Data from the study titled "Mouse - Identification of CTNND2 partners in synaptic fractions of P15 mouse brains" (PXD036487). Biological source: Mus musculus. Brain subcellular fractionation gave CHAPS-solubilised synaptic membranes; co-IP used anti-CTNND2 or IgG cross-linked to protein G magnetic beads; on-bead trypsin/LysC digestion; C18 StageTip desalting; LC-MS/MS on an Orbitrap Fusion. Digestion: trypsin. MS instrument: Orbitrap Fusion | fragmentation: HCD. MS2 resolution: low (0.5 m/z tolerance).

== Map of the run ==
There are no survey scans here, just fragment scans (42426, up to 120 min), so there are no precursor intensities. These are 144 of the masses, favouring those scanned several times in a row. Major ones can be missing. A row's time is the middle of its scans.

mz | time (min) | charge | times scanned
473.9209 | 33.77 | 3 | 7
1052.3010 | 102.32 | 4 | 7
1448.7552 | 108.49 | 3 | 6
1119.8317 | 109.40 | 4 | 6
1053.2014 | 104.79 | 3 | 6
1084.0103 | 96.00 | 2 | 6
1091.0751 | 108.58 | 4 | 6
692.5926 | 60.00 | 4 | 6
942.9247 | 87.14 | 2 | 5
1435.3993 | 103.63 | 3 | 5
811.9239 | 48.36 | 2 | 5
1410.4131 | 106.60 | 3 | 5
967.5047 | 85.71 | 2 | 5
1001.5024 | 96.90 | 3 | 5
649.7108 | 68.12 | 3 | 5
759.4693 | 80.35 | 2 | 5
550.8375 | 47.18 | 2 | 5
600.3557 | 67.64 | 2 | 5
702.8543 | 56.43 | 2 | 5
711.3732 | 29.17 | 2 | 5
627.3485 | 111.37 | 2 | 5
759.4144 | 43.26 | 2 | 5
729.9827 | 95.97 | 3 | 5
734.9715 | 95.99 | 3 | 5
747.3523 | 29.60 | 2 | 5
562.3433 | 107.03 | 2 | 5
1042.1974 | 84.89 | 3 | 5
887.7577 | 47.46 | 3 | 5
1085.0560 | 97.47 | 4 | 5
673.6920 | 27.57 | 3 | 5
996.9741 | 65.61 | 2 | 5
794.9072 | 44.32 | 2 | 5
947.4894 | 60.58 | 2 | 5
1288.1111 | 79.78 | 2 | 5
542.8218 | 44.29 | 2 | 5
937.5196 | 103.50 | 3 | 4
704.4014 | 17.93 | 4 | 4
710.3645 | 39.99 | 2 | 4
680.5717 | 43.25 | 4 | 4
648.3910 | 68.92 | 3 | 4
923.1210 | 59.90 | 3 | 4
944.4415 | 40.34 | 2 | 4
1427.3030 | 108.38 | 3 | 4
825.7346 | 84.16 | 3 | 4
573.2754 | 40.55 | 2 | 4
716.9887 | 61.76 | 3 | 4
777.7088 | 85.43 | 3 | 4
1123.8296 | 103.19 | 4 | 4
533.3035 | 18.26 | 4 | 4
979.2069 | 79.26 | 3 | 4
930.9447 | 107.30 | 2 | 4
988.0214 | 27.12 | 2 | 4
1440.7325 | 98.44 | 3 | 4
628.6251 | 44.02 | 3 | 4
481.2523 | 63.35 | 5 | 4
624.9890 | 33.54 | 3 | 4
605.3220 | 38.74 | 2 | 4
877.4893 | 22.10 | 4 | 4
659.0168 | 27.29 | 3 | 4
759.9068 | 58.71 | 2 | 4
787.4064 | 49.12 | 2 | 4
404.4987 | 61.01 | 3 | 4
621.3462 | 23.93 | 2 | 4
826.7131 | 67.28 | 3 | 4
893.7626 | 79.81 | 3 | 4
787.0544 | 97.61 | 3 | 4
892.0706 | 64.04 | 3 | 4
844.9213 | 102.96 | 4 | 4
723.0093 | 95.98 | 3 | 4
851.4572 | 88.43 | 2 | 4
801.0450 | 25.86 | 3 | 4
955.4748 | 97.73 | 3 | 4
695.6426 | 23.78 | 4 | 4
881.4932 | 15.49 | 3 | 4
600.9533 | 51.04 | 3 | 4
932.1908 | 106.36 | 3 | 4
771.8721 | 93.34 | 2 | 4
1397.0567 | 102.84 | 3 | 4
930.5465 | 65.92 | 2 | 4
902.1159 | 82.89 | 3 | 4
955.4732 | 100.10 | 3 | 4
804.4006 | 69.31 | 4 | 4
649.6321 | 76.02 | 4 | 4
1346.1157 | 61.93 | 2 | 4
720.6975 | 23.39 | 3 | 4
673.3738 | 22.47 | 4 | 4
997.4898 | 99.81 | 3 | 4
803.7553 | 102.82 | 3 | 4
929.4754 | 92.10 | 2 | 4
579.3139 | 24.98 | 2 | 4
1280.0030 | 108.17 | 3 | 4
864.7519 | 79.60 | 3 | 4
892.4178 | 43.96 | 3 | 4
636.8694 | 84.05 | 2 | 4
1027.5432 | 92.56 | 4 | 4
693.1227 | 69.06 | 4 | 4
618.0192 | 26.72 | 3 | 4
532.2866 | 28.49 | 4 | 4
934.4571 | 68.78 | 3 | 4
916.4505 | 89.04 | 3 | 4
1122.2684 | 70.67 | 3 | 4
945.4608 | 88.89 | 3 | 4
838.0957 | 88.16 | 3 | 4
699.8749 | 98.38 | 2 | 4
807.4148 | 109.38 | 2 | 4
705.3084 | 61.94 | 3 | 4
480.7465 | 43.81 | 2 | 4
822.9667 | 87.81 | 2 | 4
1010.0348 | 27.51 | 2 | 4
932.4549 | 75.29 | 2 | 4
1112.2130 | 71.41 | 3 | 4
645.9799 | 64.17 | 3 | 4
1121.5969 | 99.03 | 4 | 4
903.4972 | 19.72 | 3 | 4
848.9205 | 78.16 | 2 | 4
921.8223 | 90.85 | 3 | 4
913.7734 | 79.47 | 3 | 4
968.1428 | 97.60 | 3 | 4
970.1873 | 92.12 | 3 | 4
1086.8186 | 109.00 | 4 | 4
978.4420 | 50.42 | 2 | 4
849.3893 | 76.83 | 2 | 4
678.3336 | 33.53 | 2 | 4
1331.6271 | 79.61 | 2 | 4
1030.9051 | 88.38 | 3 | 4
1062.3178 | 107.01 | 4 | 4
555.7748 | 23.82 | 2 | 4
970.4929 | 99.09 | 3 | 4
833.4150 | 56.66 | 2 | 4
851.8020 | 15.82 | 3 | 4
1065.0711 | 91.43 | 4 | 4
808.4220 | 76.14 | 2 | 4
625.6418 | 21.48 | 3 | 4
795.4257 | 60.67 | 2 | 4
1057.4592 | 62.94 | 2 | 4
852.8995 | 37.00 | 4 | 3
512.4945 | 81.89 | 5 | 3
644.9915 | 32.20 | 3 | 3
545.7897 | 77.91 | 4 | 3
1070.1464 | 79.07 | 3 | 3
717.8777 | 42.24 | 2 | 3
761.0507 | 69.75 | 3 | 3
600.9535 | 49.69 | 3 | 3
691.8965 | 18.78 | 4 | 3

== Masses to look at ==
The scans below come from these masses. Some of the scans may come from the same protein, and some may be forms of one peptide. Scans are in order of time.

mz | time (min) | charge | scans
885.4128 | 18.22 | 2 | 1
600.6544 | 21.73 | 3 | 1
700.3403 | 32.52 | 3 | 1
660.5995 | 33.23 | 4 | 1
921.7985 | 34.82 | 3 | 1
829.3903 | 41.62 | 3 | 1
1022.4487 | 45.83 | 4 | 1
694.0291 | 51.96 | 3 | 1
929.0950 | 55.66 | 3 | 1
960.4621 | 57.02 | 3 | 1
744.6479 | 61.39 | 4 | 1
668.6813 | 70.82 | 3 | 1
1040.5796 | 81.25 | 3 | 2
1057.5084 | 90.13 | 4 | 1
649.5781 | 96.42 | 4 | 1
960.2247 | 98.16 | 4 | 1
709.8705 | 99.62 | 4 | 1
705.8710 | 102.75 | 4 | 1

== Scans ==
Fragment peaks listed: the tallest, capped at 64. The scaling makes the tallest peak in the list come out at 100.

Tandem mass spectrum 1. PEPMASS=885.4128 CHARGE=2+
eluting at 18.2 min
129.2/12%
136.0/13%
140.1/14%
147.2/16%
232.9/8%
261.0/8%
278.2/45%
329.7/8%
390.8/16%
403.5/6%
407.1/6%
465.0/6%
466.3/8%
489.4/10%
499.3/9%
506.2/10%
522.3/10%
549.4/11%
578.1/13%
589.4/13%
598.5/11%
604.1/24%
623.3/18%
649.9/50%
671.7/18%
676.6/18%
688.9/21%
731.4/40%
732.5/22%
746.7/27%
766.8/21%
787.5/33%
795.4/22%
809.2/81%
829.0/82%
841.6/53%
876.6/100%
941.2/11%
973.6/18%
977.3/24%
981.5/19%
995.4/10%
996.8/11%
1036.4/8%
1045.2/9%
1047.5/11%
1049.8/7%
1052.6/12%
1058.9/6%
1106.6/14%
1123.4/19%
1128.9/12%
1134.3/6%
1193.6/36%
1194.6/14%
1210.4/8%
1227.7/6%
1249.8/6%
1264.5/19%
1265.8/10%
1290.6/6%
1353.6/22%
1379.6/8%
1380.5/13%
Sequence: YNLDASEEEDSNKKK
Certainty: 0.99
Competing matches: nothing close
Interpreted peaks: 147.2 y1; 261.0 b2-17; 278.2 b2; 403.5 y3; 489.4 y8^2; 499.3 y4-18; 506.2 b4; 604.1 y5; 746.7 y13^2; 876.6 p-18^2; 977.3 y8; 1106.6 y9; 1193.6 y10; 1194.6 y10+i; 1264.5 y11; 1379.6 y12

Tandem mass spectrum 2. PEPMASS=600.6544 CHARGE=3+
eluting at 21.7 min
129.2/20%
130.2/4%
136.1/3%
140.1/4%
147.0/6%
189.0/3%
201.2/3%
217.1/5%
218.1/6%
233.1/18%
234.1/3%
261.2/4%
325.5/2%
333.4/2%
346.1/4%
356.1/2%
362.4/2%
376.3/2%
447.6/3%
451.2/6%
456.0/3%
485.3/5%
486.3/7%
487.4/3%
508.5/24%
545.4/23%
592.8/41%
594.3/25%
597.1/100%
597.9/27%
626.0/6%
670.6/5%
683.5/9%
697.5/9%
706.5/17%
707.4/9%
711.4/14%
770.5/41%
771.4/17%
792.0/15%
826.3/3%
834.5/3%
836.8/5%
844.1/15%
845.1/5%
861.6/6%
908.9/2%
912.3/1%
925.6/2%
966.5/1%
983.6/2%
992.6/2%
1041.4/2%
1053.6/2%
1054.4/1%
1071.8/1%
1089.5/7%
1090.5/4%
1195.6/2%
Sequence: IFKANHPMDAEVTKAK
Certainty: 0.99
Competing matches: nothing close
Interpreted peaks: 129.2 y1-18; 147.0 y1; 218.1 y2; 233.1 a2; 261.2 b2; 346.1 y3; 545.4 y10^2; 683.5 a6; 697.5 y13-18^2; 706.5 y13^2; 711.4 b6; 770.5 y14^2; 792.0 b14^2; 844.1 y15^2; 861.6 y8; 992.6 y9; 1089.5 y10; 1090.5 y10+i

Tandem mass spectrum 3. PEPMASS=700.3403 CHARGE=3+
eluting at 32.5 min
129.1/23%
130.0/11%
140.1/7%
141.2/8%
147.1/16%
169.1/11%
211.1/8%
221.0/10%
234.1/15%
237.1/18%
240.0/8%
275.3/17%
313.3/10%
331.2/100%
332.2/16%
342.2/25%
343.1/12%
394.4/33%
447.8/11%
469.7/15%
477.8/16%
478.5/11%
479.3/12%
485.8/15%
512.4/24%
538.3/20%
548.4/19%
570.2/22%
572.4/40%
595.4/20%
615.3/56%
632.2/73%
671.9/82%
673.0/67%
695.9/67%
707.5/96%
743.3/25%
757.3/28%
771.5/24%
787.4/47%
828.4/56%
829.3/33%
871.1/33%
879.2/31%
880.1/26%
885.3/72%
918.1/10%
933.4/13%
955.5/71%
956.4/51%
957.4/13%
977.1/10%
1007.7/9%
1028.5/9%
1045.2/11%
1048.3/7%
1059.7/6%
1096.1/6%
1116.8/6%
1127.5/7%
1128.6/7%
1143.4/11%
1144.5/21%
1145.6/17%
Sequence: FGHEGRTWGDAGAAAGGGIPSK
Certainty: 0.99
Competing matches: nothing close
Interpreted peaks: 129.1 y1-18; 147.1 y1; 234.1 y2; 331.2 y3; 342.2 b3; 469.7 y12-18^2; 478.5 y12^2; 572.4 b10^2; 615.3 y7; 632.2 y20^3; 671.9 b13^2; 707.5 b14^2; 743.3 b15^2; 757.3 y9; 771.5 b16^2; 828.4 y10; 829.3 y10+i; 879.2 y19^2; 885.3 b19^2 or y11; 933.4 b20^2; 1028.5 b9; 1128.6 y14; 1143.4 b10

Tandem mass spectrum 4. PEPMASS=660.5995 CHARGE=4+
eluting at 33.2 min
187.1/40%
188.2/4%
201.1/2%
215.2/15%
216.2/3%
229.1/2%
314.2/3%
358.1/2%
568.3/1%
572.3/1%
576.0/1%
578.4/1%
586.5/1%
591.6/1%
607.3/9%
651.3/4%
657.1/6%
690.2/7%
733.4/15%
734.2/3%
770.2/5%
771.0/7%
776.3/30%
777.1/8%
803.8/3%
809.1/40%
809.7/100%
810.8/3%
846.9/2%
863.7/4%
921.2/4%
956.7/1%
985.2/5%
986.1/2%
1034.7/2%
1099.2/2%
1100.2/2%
Sequence: TIVEEVQDGKVISSREQVHQTTR
Certainty: 0.90
Competing matches: nothing close
Interpreted peaks: 187.1 a2; 215.2 b2; 314.2 b3; 572.3 b5; 690.2 y18^3; 733.4 y19^3; 771.0 y13^2; 776.3 y20^3; 809.1 y21^3; 846.9 y22^3; 863.7 y15^2; 921.2 y16^2; 985.2 y17^2; 1099.2 y19^2

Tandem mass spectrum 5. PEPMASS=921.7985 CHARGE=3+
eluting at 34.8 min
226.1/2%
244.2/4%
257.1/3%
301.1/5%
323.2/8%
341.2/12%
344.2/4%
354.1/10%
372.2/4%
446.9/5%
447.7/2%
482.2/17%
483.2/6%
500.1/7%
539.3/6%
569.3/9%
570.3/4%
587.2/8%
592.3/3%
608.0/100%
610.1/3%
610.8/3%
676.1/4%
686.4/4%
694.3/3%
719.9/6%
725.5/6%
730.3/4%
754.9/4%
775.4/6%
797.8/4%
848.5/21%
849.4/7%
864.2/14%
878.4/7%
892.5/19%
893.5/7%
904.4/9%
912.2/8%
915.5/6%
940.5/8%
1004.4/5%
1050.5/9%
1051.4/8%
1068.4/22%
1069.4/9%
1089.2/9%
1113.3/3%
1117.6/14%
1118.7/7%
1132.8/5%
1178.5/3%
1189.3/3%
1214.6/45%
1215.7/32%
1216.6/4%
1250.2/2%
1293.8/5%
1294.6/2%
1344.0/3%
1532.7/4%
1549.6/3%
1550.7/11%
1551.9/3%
Sequence: GSGVAQSPQQQPQQQPPQPQQPTPPK
Certainty: 0.99
Competing matches: nothing close
Interpreted peaks: 226.1 y2-18; 244.2 y2; 301.1 b4; 323.2 y3-18; 341.2 y3; 344.2 a5; 354.1 b5-18; 372.2 b5; 446.9 y8^2; 482.2 b6-18; 500.1 b6; 539.3 y5; 569.3 b7-18; 587.2 b7; 608.0 y11^2; 775.4 b15^2; 848.5 y15^2; 892.5 y8; 893.5 y8+i; 912.2 y16^2; 940.5 b10; 1050.5 b11-18; 1068.4 b11; 1069.4 b11+i; 1089.2 y19^2; 1117.6 y10; 1118.7 y10+i; 1132.8 y20^2; 1214.6 y11; 1215.7 y11+i; 1532.7 b15-17; 1549.6 b15

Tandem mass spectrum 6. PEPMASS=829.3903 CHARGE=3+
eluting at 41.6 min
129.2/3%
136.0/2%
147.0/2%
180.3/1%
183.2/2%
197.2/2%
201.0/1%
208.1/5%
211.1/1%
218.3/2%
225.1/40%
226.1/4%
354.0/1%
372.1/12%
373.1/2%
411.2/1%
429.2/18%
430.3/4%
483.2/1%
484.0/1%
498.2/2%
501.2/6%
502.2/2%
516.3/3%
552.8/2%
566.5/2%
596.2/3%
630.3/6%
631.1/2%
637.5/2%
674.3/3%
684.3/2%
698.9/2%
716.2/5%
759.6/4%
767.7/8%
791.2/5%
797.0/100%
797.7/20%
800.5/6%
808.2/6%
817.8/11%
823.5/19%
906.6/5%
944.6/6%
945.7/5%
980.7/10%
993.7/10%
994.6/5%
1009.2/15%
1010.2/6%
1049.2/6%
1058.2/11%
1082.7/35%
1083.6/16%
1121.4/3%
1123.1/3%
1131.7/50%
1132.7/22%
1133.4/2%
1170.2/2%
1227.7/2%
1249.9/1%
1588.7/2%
Sequence: SHFESSTVRVESTSVGSIS[+79.9663]PGGAK
Certainty: 0.90
Competing matches: nothing close
Interpreted peaks: 197.2 a2; 225.1 b2; 372.1 b3; 373.1 b3+i; 429.2 y5; 430.3 y5+i; 498.2 y6-98; 501.2 b4; 502.2 b4+i; 516.3 b9^2; 596.2 y6; 767.7 b14^2; 797.0 p-98^3; 797.7 y16-18^2 or y16-17^2; 800.5 y23^3; 817.8 b15^2; 823.5 p-18^3; 906.6 y18^2; 944.6 y20-98^2; 980.7 b19-98^2; 993.7 y20^2; 1009.2 y21-98^2; 1049.2 y21-18^2; 1058.2 y21^2; 1082.7 y22-98^2; 1121.4 b23-98^2; 1131.7 y22^2; 1227.7 y13

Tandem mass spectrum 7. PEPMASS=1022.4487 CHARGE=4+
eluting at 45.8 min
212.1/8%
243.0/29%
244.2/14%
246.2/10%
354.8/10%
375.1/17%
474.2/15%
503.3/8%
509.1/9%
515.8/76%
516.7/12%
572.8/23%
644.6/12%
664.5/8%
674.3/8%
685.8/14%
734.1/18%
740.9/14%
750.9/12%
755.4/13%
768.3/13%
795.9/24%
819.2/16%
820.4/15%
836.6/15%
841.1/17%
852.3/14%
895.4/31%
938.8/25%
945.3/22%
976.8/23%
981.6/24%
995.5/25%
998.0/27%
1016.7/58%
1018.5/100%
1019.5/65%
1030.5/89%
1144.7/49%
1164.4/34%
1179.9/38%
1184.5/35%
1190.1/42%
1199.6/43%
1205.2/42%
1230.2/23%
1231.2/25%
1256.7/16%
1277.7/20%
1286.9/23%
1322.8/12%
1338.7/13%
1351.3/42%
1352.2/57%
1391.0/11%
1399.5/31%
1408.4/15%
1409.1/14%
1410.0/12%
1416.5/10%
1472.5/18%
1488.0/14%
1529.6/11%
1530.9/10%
Sequence: NQATSASSEKDNDDDQSDKGTYTIELENPNSEEVEAR
Certainty: 0.90
Competing matches: nothing close
Interpreted peaks: 243.0 b2; 246.2 y2; 375.1 y3; 474.2 y4; 515.8 y9^2; 572.8 y10^2; 819.2 y7; 1030.5 y9; 1144.7 y10; 1179.9 b22^2; 1205.2 b33^3; 1230.2 b23^2; 1277.7 b24-18^2; 1286.9 b24^2; 1351.3 b25^2; 1472.5 b27^2; 1529.6 b28^2

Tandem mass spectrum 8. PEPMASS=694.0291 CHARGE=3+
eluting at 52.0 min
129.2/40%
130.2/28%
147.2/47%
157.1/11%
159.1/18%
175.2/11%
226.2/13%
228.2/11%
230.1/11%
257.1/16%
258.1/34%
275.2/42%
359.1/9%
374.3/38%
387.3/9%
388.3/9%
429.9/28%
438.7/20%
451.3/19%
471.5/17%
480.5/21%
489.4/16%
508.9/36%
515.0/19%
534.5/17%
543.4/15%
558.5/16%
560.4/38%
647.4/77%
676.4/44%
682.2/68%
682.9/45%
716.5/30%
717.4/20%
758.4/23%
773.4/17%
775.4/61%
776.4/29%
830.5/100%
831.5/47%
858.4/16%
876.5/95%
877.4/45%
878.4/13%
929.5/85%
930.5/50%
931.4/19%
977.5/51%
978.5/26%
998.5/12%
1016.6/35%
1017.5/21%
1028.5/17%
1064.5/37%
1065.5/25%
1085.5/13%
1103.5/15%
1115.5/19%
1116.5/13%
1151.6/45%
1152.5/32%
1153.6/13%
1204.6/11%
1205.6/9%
Sequence: KPTEFIGGVSSTTQSWVQK
Certainty: 0.99
Competing matches: nothing close
Interpreted peaks: 129.2 y1-18; 147.2 y1; 159.1 imm. W; 226.2 b2; 257.1 y2-18; 275.2 y2; 359.1 b6^2; 374.3 y3; 387.3 b7^2; 388.3 y6^2; 489.4 y8^2; 508.9 b10^2; 560.4 y4; 647.4 y5; 682.9 y13^2; 716.5 b6; 758.4 y6-17; 773.4 b7; 775.4 y6; 776.4 y6+i; 830.5 b8; 831.5 b8+i; 876.5 y7; 929.5 b9; 930.5 b9+i; 977.5 y8; 978.5 y8+i; 998.5 b10-18; 1016.6 b10; 1017.5 b10+i; 1064.5 y9; 1065.5 y9+i; 1103.5 b11; 1151.6 y10; 1152.5 y10+i; 1204.6 b12; 1205.6 b12+i

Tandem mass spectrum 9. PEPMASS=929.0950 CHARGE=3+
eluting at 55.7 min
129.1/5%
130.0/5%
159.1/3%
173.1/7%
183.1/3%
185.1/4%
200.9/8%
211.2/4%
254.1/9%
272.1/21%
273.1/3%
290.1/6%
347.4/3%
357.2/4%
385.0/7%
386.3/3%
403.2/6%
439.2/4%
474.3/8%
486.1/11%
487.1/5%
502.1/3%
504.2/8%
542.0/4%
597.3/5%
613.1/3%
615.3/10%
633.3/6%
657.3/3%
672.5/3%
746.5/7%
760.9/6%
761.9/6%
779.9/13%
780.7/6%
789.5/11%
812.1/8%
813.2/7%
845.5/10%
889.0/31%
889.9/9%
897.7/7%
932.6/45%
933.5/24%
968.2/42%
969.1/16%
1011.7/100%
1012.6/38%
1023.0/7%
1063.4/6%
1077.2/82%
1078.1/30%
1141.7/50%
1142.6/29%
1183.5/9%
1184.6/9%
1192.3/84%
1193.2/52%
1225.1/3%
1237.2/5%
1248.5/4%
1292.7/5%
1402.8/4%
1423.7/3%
Sequence: DSSLTEMSASSMSSAGSTVASAGPSARPR
Certainty: 0.90
Competing matches: nothing close
Interpreted peaks: 185.1 b2-18; 254.1 y2-18; 272.1 y2; 290.1 b3; 385.0 b4-18; 403.2 b4; 486.1 b5-18; 487.1 b5-18+i; 504.2 b5; 615.3 b6-18; 633.3 b6; 657.3 y14^2; 779.9 y17^2; 845.5 y18^2; 889.0 y19^2; 932.6 y20^2; 968.2 y21^2; 1011.7 y22^2; 1077.2 y23^2; 1141.7 y24^2; 1183.5 y25-17^2 or y25-18^2; 1192.3 y25^2

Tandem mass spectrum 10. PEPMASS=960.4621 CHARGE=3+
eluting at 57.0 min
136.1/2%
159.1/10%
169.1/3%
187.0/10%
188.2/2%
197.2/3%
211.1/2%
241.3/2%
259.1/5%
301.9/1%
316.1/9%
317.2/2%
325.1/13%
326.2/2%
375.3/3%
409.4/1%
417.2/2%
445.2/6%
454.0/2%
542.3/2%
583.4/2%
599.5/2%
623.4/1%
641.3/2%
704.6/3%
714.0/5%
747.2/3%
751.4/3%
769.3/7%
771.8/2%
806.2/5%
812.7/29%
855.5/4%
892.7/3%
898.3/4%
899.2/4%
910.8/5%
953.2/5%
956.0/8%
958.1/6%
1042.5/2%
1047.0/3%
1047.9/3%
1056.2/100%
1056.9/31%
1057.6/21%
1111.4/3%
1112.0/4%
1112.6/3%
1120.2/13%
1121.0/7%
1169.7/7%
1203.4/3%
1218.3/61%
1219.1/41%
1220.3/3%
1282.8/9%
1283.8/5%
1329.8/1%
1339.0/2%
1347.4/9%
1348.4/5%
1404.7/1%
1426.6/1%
Sequence: SVEEPVQPGGTGLSDSRTLSSSSMDLSR
Certainty: 0.90
Competing matches: nothing close
Interpreted peaks: 159.1 a2; 169.1 b2-18; 187.0 b2; 316.1 b3; 375.3 y3; 417.2 a4; 445.2 b4; 641.3 b6; 704.6 y21^3; 714.0 y13^2; 747.2 y22^3; 751.4 b7-18; 769.3 b7; 812.7 y24^3; 855.5 y25^3; 956.0 b19^2; 1047.0 y21-18^2; 1056.2 y21^2; 1120.2 y22^2; 1169.7 y23^2; 1218.3 y24^2; 1282.8 y25^2; 1347.4 y26^2

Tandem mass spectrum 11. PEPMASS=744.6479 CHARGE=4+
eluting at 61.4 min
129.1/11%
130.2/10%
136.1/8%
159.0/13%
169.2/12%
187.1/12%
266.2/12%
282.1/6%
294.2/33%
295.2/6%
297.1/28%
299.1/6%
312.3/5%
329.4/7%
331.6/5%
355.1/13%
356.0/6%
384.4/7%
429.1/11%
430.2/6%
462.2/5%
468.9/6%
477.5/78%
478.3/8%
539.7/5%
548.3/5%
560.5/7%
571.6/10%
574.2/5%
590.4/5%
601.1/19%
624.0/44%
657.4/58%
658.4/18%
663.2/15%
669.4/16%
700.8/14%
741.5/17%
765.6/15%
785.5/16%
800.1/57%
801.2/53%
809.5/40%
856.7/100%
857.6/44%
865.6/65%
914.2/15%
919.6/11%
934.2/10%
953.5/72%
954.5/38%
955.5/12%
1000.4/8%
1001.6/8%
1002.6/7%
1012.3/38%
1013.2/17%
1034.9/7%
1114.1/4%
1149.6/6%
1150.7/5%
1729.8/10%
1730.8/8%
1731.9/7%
Sequence: DTAPARPLHLQAEESLPPVPAQPGQLSR
Certainty: 0.98
Competing matches: nothing close
Interpreted peaks: 329.4 y6^2; 355.1 b7^2; 429.1 y8^2; 477.5 y9^2; 560.5 y5; 601.1 b11^2; 624.0 y12^2; 657.4 y6; 658.4 y6+i; 700.8 b13^2; 765.6 b14^2; 785.5 y7; 800.1 b15-18^2; 856.7 y8; 857.6 y8+i; 865.6 b16^2; 914.2 b17^2; 953.5 y9; 954.5 y9+i; 1012.3 b19^2; 1149.6 y11; 1150.7 y11+i; 1729.8 b16; 1730.8 b16+i

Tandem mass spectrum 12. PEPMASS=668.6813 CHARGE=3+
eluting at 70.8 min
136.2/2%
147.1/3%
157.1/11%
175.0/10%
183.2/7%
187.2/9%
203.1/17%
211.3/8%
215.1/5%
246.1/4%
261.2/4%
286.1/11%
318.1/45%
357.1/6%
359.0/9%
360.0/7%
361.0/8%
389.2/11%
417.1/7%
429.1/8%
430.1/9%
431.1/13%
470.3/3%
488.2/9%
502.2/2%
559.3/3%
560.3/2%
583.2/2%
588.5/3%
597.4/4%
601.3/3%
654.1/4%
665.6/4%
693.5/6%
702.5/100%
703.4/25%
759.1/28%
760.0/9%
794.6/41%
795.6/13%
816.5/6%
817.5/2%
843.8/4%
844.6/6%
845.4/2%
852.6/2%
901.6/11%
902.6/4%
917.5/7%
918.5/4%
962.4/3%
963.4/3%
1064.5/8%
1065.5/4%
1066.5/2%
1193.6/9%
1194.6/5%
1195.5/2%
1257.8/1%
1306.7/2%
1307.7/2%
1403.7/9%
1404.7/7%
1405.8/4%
Sequence: NMKNIPLKFIWDINEE
Certainty: 0.99
Competing matches: nothing close
Interpreted peaks: 246.1 b2; 488.2 b4; 583.2 b5-18; 588.5 y9-18^2; 597.4 y9^2; 654.1 y10^2; 702.5 y11^2; 759.1 y12^2; 1193.6 y9; 1194.6 y9+i; 1306.7 y10; 1307.7 y10+i; 1403.7 y11; 1404.7 y11+i

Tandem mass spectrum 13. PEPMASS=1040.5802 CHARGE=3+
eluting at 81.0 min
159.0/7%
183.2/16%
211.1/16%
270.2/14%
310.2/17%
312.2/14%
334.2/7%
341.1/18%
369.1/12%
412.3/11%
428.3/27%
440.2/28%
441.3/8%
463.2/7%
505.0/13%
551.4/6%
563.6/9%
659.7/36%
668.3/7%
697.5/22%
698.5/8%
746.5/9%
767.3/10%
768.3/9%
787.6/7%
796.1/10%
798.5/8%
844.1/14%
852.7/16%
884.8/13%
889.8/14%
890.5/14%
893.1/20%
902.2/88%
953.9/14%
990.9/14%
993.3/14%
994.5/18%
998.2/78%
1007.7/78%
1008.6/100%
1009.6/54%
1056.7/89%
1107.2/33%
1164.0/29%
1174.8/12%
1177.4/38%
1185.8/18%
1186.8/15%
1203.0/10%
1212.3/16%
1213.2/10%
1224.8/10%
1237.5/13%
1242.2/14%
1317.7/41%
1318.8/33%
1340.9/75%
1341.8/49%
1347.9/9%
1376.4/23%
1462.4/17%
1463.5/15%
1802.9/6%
Sequence: none found

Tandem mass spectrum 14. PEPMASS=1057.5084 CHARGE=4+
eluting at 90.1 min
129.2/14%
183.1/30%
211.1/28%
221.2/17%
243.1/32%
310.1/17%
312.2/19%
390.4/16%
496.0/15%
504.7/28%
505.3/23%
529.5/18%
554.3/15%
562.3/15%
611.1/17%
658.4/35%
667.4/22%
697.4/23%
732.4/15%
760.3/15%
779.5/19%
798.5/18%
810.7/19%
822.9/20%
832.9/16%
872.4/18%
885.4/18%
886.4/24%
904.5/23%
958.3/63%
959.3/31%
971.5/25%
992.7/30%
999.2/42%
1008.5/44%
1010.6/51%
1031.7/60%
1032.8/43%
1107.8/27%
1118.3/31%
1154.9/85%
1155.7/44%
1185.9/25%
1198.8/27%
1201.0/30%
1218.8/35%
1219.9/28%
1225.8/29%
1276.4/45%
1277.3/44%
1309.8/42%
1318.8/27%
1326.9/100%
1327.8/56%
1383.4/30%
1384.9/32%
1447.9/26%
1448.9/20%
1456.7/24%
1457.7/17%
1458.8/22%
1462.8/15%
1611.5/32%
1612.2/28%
Sequence: NQDDSLTETDTLEITDQDMFGDVSTSLVVPEKVKTPMK
Certainty: 0.90
Competing matches: nothing close
Interpreted peaks: 129.2 y1-18; 243.1 b2; 529.5 y9^2; 667.4 b12^2; 885.4 b8-18; 886.4 b8-17; 958.3 y18^2; 1031.7 y19^2; 1154.9 y21^2; 1185.9 y32^3 or b21^2; 1218.8 y22^2; 1276.4 y23^2; 1326.9 y24^2; 1383.4 y25^2; 1447.9 y26^2; 1462.8 b13; 1612.2 y29^2

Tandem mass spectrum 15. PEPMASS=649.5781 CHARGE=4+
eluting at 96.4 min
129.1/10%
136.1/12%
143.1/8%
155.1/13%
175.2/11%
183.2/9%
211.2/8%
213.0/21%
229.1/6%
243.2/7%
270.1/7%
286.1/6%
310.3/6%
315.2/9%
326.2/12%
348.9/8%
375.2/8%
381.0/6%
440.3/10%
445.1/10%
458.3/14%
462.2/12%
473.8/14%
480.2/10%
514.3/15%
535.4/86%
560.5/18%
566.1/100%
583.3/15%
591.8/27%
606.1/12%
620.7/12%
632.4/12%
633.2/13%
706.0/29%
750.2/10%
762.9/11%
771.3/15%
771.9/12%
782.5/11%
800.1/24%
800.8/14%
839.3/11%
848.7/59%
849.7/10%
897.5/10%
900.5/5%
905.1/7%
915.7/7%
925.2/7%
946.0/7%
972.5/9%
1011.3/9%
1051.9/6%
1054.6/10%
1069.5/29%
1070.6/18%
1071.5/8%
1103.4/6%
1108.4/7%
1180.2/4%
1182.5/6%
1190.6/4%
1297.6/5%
Sequence: LSNFLPDLPGMIDLPGSHDNSSLR
Certainty: 0.99
Competing matches: nothing close
Interpreted peaks: 175.2 y1; 183.2 b2-18; 270.1 y2-18; 315.2 b3; 375.2 y3; 445.1 b4-17 or y4-17; 458.3 y8^2; 462.2 y4 or b4; 535.4 y10^2; 566.1 y16^3; 591.8 y11^2; 706.0 y13^2; 771.3 y14^2; 800.1 y15^2; 848.7 y16^2; 900.5 b8; 905.1 y17^2; 972.5 y9; 1011.3 y19^2; 1054.6 b10; 1069.5 y10; 1070.6 y10+i; 1182.5 y11; 1297.6 y12

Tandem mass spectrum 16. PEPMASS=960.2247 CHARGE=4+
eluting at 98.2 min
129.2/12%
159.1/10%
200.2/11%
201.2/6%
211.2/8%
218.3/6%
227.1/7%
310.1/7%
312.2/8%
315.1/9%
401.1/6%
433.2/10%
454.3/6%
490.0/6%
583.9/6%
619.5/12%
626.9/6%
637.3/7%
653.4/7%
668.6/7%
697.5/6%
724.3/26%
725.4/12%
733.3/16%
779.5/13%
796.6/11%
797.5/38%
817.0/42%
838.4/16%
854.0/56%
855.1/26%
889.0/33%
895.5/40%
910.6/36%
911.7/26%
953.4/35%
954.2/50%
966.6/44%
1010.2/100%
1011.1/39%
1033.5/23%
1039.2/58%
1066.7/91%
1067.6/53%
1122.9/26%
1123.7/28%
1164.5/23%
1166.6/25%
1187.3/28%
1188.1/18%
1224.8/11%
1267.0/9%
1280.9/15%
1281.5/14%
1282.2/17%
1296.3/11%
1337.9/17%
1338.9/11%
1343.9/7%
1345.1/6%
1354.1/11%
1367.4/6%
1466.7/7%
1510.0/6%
Sequence: AKDPPQSPPDSESEQLLLETERLLGEASSNWSQAK
Certainty: 0.99
Competing matches: nothing close
Interpreted peaks: 129.2 y1-18; 159.1 imm. W; 200.2 b2; 218.3 y2; 315.1 b3; 433.2 y4; 454.3 y8^2; 490.0 y9^2; 619.5 y5; 637.3 b6; 724.3 b7; 725.4 b7+i; 733.3 y6; 797.5 b15^2; 817.0 b22^3; 838.4 y15^2; 854.0 b16^2; 889.0 y16^2; 910.6 b17^2; 953.4 y17^2; 1010.2 y18^2; 1033.5 b10; 1039.2 y28^3; 1066.7 y19^2; 1122.9 y20^2; 1164.5 y11; 1187.3 y21^2; 1224.8 b22^2; 1281.5 b23^2; 1337.9 b24^2; 1466.7 b27^2; 1510.0 b28^2

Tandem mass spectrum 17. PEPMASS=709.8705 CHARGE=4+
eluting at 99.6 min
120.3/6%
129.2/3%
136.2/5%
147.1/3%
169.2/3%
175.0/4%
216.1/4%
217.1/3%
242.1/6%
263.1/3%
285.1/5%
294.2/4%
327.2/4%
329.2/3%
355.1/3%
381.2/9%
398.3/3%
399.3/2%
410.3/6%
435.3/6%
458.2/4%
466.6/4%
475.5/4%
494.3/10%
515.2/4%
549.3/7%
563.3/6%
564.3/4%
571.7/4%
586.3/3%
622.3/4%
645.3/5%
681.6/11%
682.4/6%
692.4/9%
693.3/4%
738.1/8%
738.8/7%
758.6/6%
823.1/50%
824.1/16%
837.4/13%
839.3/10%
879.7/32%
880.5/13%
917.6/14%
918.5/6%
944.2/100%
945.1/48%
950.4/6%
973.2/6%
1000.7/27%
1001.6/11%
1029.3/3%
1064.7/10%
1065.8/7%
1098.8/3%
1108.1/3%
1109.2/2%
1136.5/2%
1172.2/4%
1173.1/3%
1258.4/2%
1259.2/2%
Sequence: SEISELRRTMQALEIELQSQLSM[+15.9949]K
Certainty: 0.99
Competing matches: nothing close
Interpreted peaks: 147.1 y1; 294.2 y2; 381.2 y3; 494.3 y4; 622.3 y5; 692.4 y6-17; 693.3 y6-17+i; 823.1 b14^2; 837.4 y7; 879.7 b15^2; 944.2 b16^2; 950.4 y8; 1000.7 b17^2; 1064.7 b18^2; 1108.1 b19^2; 1172.2 b20^2

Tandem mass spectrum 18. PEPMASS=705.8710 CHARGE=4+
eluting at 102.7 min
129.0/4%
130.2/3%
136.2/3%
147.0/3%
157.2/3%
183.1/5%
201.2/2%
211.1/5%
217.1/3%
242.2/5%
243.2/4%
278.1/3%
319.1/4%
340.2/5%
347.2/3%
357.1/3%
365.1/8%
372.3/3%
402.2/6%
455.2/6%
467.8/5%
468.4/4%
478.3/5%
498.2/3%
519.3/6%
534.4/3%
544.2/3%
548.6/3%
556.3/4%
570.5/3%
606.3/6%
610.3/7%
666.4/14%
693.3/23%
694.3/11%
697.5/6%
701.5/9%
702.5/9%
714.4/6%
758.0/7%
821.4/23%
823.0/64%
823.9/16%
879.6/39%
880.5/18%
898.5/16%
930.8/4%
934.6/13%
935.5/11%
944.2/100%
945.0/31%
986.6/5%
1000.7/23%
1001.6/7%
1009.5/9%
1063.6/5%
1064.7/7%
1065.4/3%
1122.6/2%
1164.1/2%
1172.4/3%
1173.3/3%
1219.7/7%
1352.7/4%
Against scan 17, this peptide measures about 16.00 Da lighter. The peaks in common include that scan's b14^2, b15^2, b16^2, b17^2, b18^2 and y1. Shifted by that mass: that scan's y2 to 278.1, y3 to 365.1, y4 to 478.3, y5 to 606.3, y7 to 821.4.
Sequence: SEISELRRTMQALEIELQSQLSMK
Certainty: 0.99
Competing matches: nothing close
Interpreted peaks: 129.0 y1-18; 147.0 y1; 183.1 y3^2; 217.1 b2; 278.1 y2; 365.1 y3; 467.8 y8^2; 478.3 y4; 606.3 y5; 666.4 b11^2; 693.3 y6; 694.3 y6+i; 821.4 y7; 823.0 b14^2; 879.6 b15^2; 934.6 y8; 944.2 b16^2; 1000.7 b17^2; 1063.6 y9; 1064.7 b18^2

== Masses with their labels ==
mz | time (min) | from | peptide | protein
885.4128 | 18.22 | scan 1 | YNLDASEEEDSNKKK | Zranb2
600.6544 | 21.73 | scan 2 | IFKANHPMDAEVTKAK | Ap2a1
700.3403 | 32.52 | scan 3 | FGHEGRTWGDAGAAAGGGIPSK | Prkar2b
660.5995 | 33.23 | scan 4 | TIVEEVQDGKVISSREQVHQTTR | Krt17 (or a close relative), a contaminant
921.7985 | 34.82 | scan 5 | GSGVAQSPQQQPQQQPPQPQQPTPPK | Pacs1
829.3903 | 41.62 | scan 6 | SHFESSTVRVESTSVGSIS[+79.9663]PGGAK | Epb41l3
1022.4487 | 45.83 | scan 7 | NQATSASSEKDNDDDQSDKGTYTIELENPNSEEVEAR | Cep170
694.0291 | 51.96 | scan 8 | KPTEFIGGVSSTTQSWVQK | Epb41l3
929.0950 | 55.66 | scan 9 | DSSLTEMSASSMSSAGSTVASAGPSARPR | Mark1
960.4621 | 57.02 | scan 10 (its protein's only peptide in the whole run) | SVEEPVQPGGTGLSDSRTLSSSSMDLSR | Klc2 (rests on one peptide)
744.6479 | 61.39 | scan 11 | DTAPARPLHLQAEESLPPVPAQPGQLSR | Plekho1
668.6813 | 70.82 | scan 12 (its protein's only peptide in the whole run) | NMKNIPLKFIWDINEE | Sult3a1 (rests on one peptide)
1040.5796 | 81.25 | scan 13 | unlabelled | -
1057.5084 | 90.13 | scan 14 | NQDDSLTETDTLEITDQDMFGDVSTSLVVPEKVKTPMK | Pacs1
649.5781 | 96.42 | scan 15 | LSNFLPDLPGMIDLPGSHDNSSLR | Med19
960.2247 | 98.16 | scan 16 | AKDPPQSPPDSESEQLLLETERLLGEASSNWSQAK | Plekho1
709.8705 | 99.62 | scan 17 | SEISELRRTMQALEIELQSQLSM[+15.9949]K | Krt17 (or a close relative), a contaminant
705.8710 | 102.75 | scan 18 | SEISELRRTMQALEIELQSQLSMK | Krt17 (or a close relative), a contaminant

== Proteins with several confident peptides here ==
- Scans 4, 17 and 18: 2 peptides of Keratin, type I cytoskeletal 17 (Krt17, Q9QWL7), a common contaminant. These scans cover residues 298-321 and 411-433 of its 433 residues.
- Scans 5 and 14: 2 peptides of Phosphofurin acidic cluster sorting protein 1 (Pacs1, Q8K212). These scans cover residues 22-47 and 445-482 of its 961 residues.
- Scans 6 and 8: 2 peptides of Band 4.1-like protein 3 (Epb41l3, Q9WV92). These scans cover residues 646-664 and 786-809 of its 929 residues.
- Scans 11 and 16: 2 peptides of Pleckstrin homology domain-containing family O member 1 (Plekho1, Q9JIY0). These scans cover residues 279-306 and 335-369 of its 408 residues.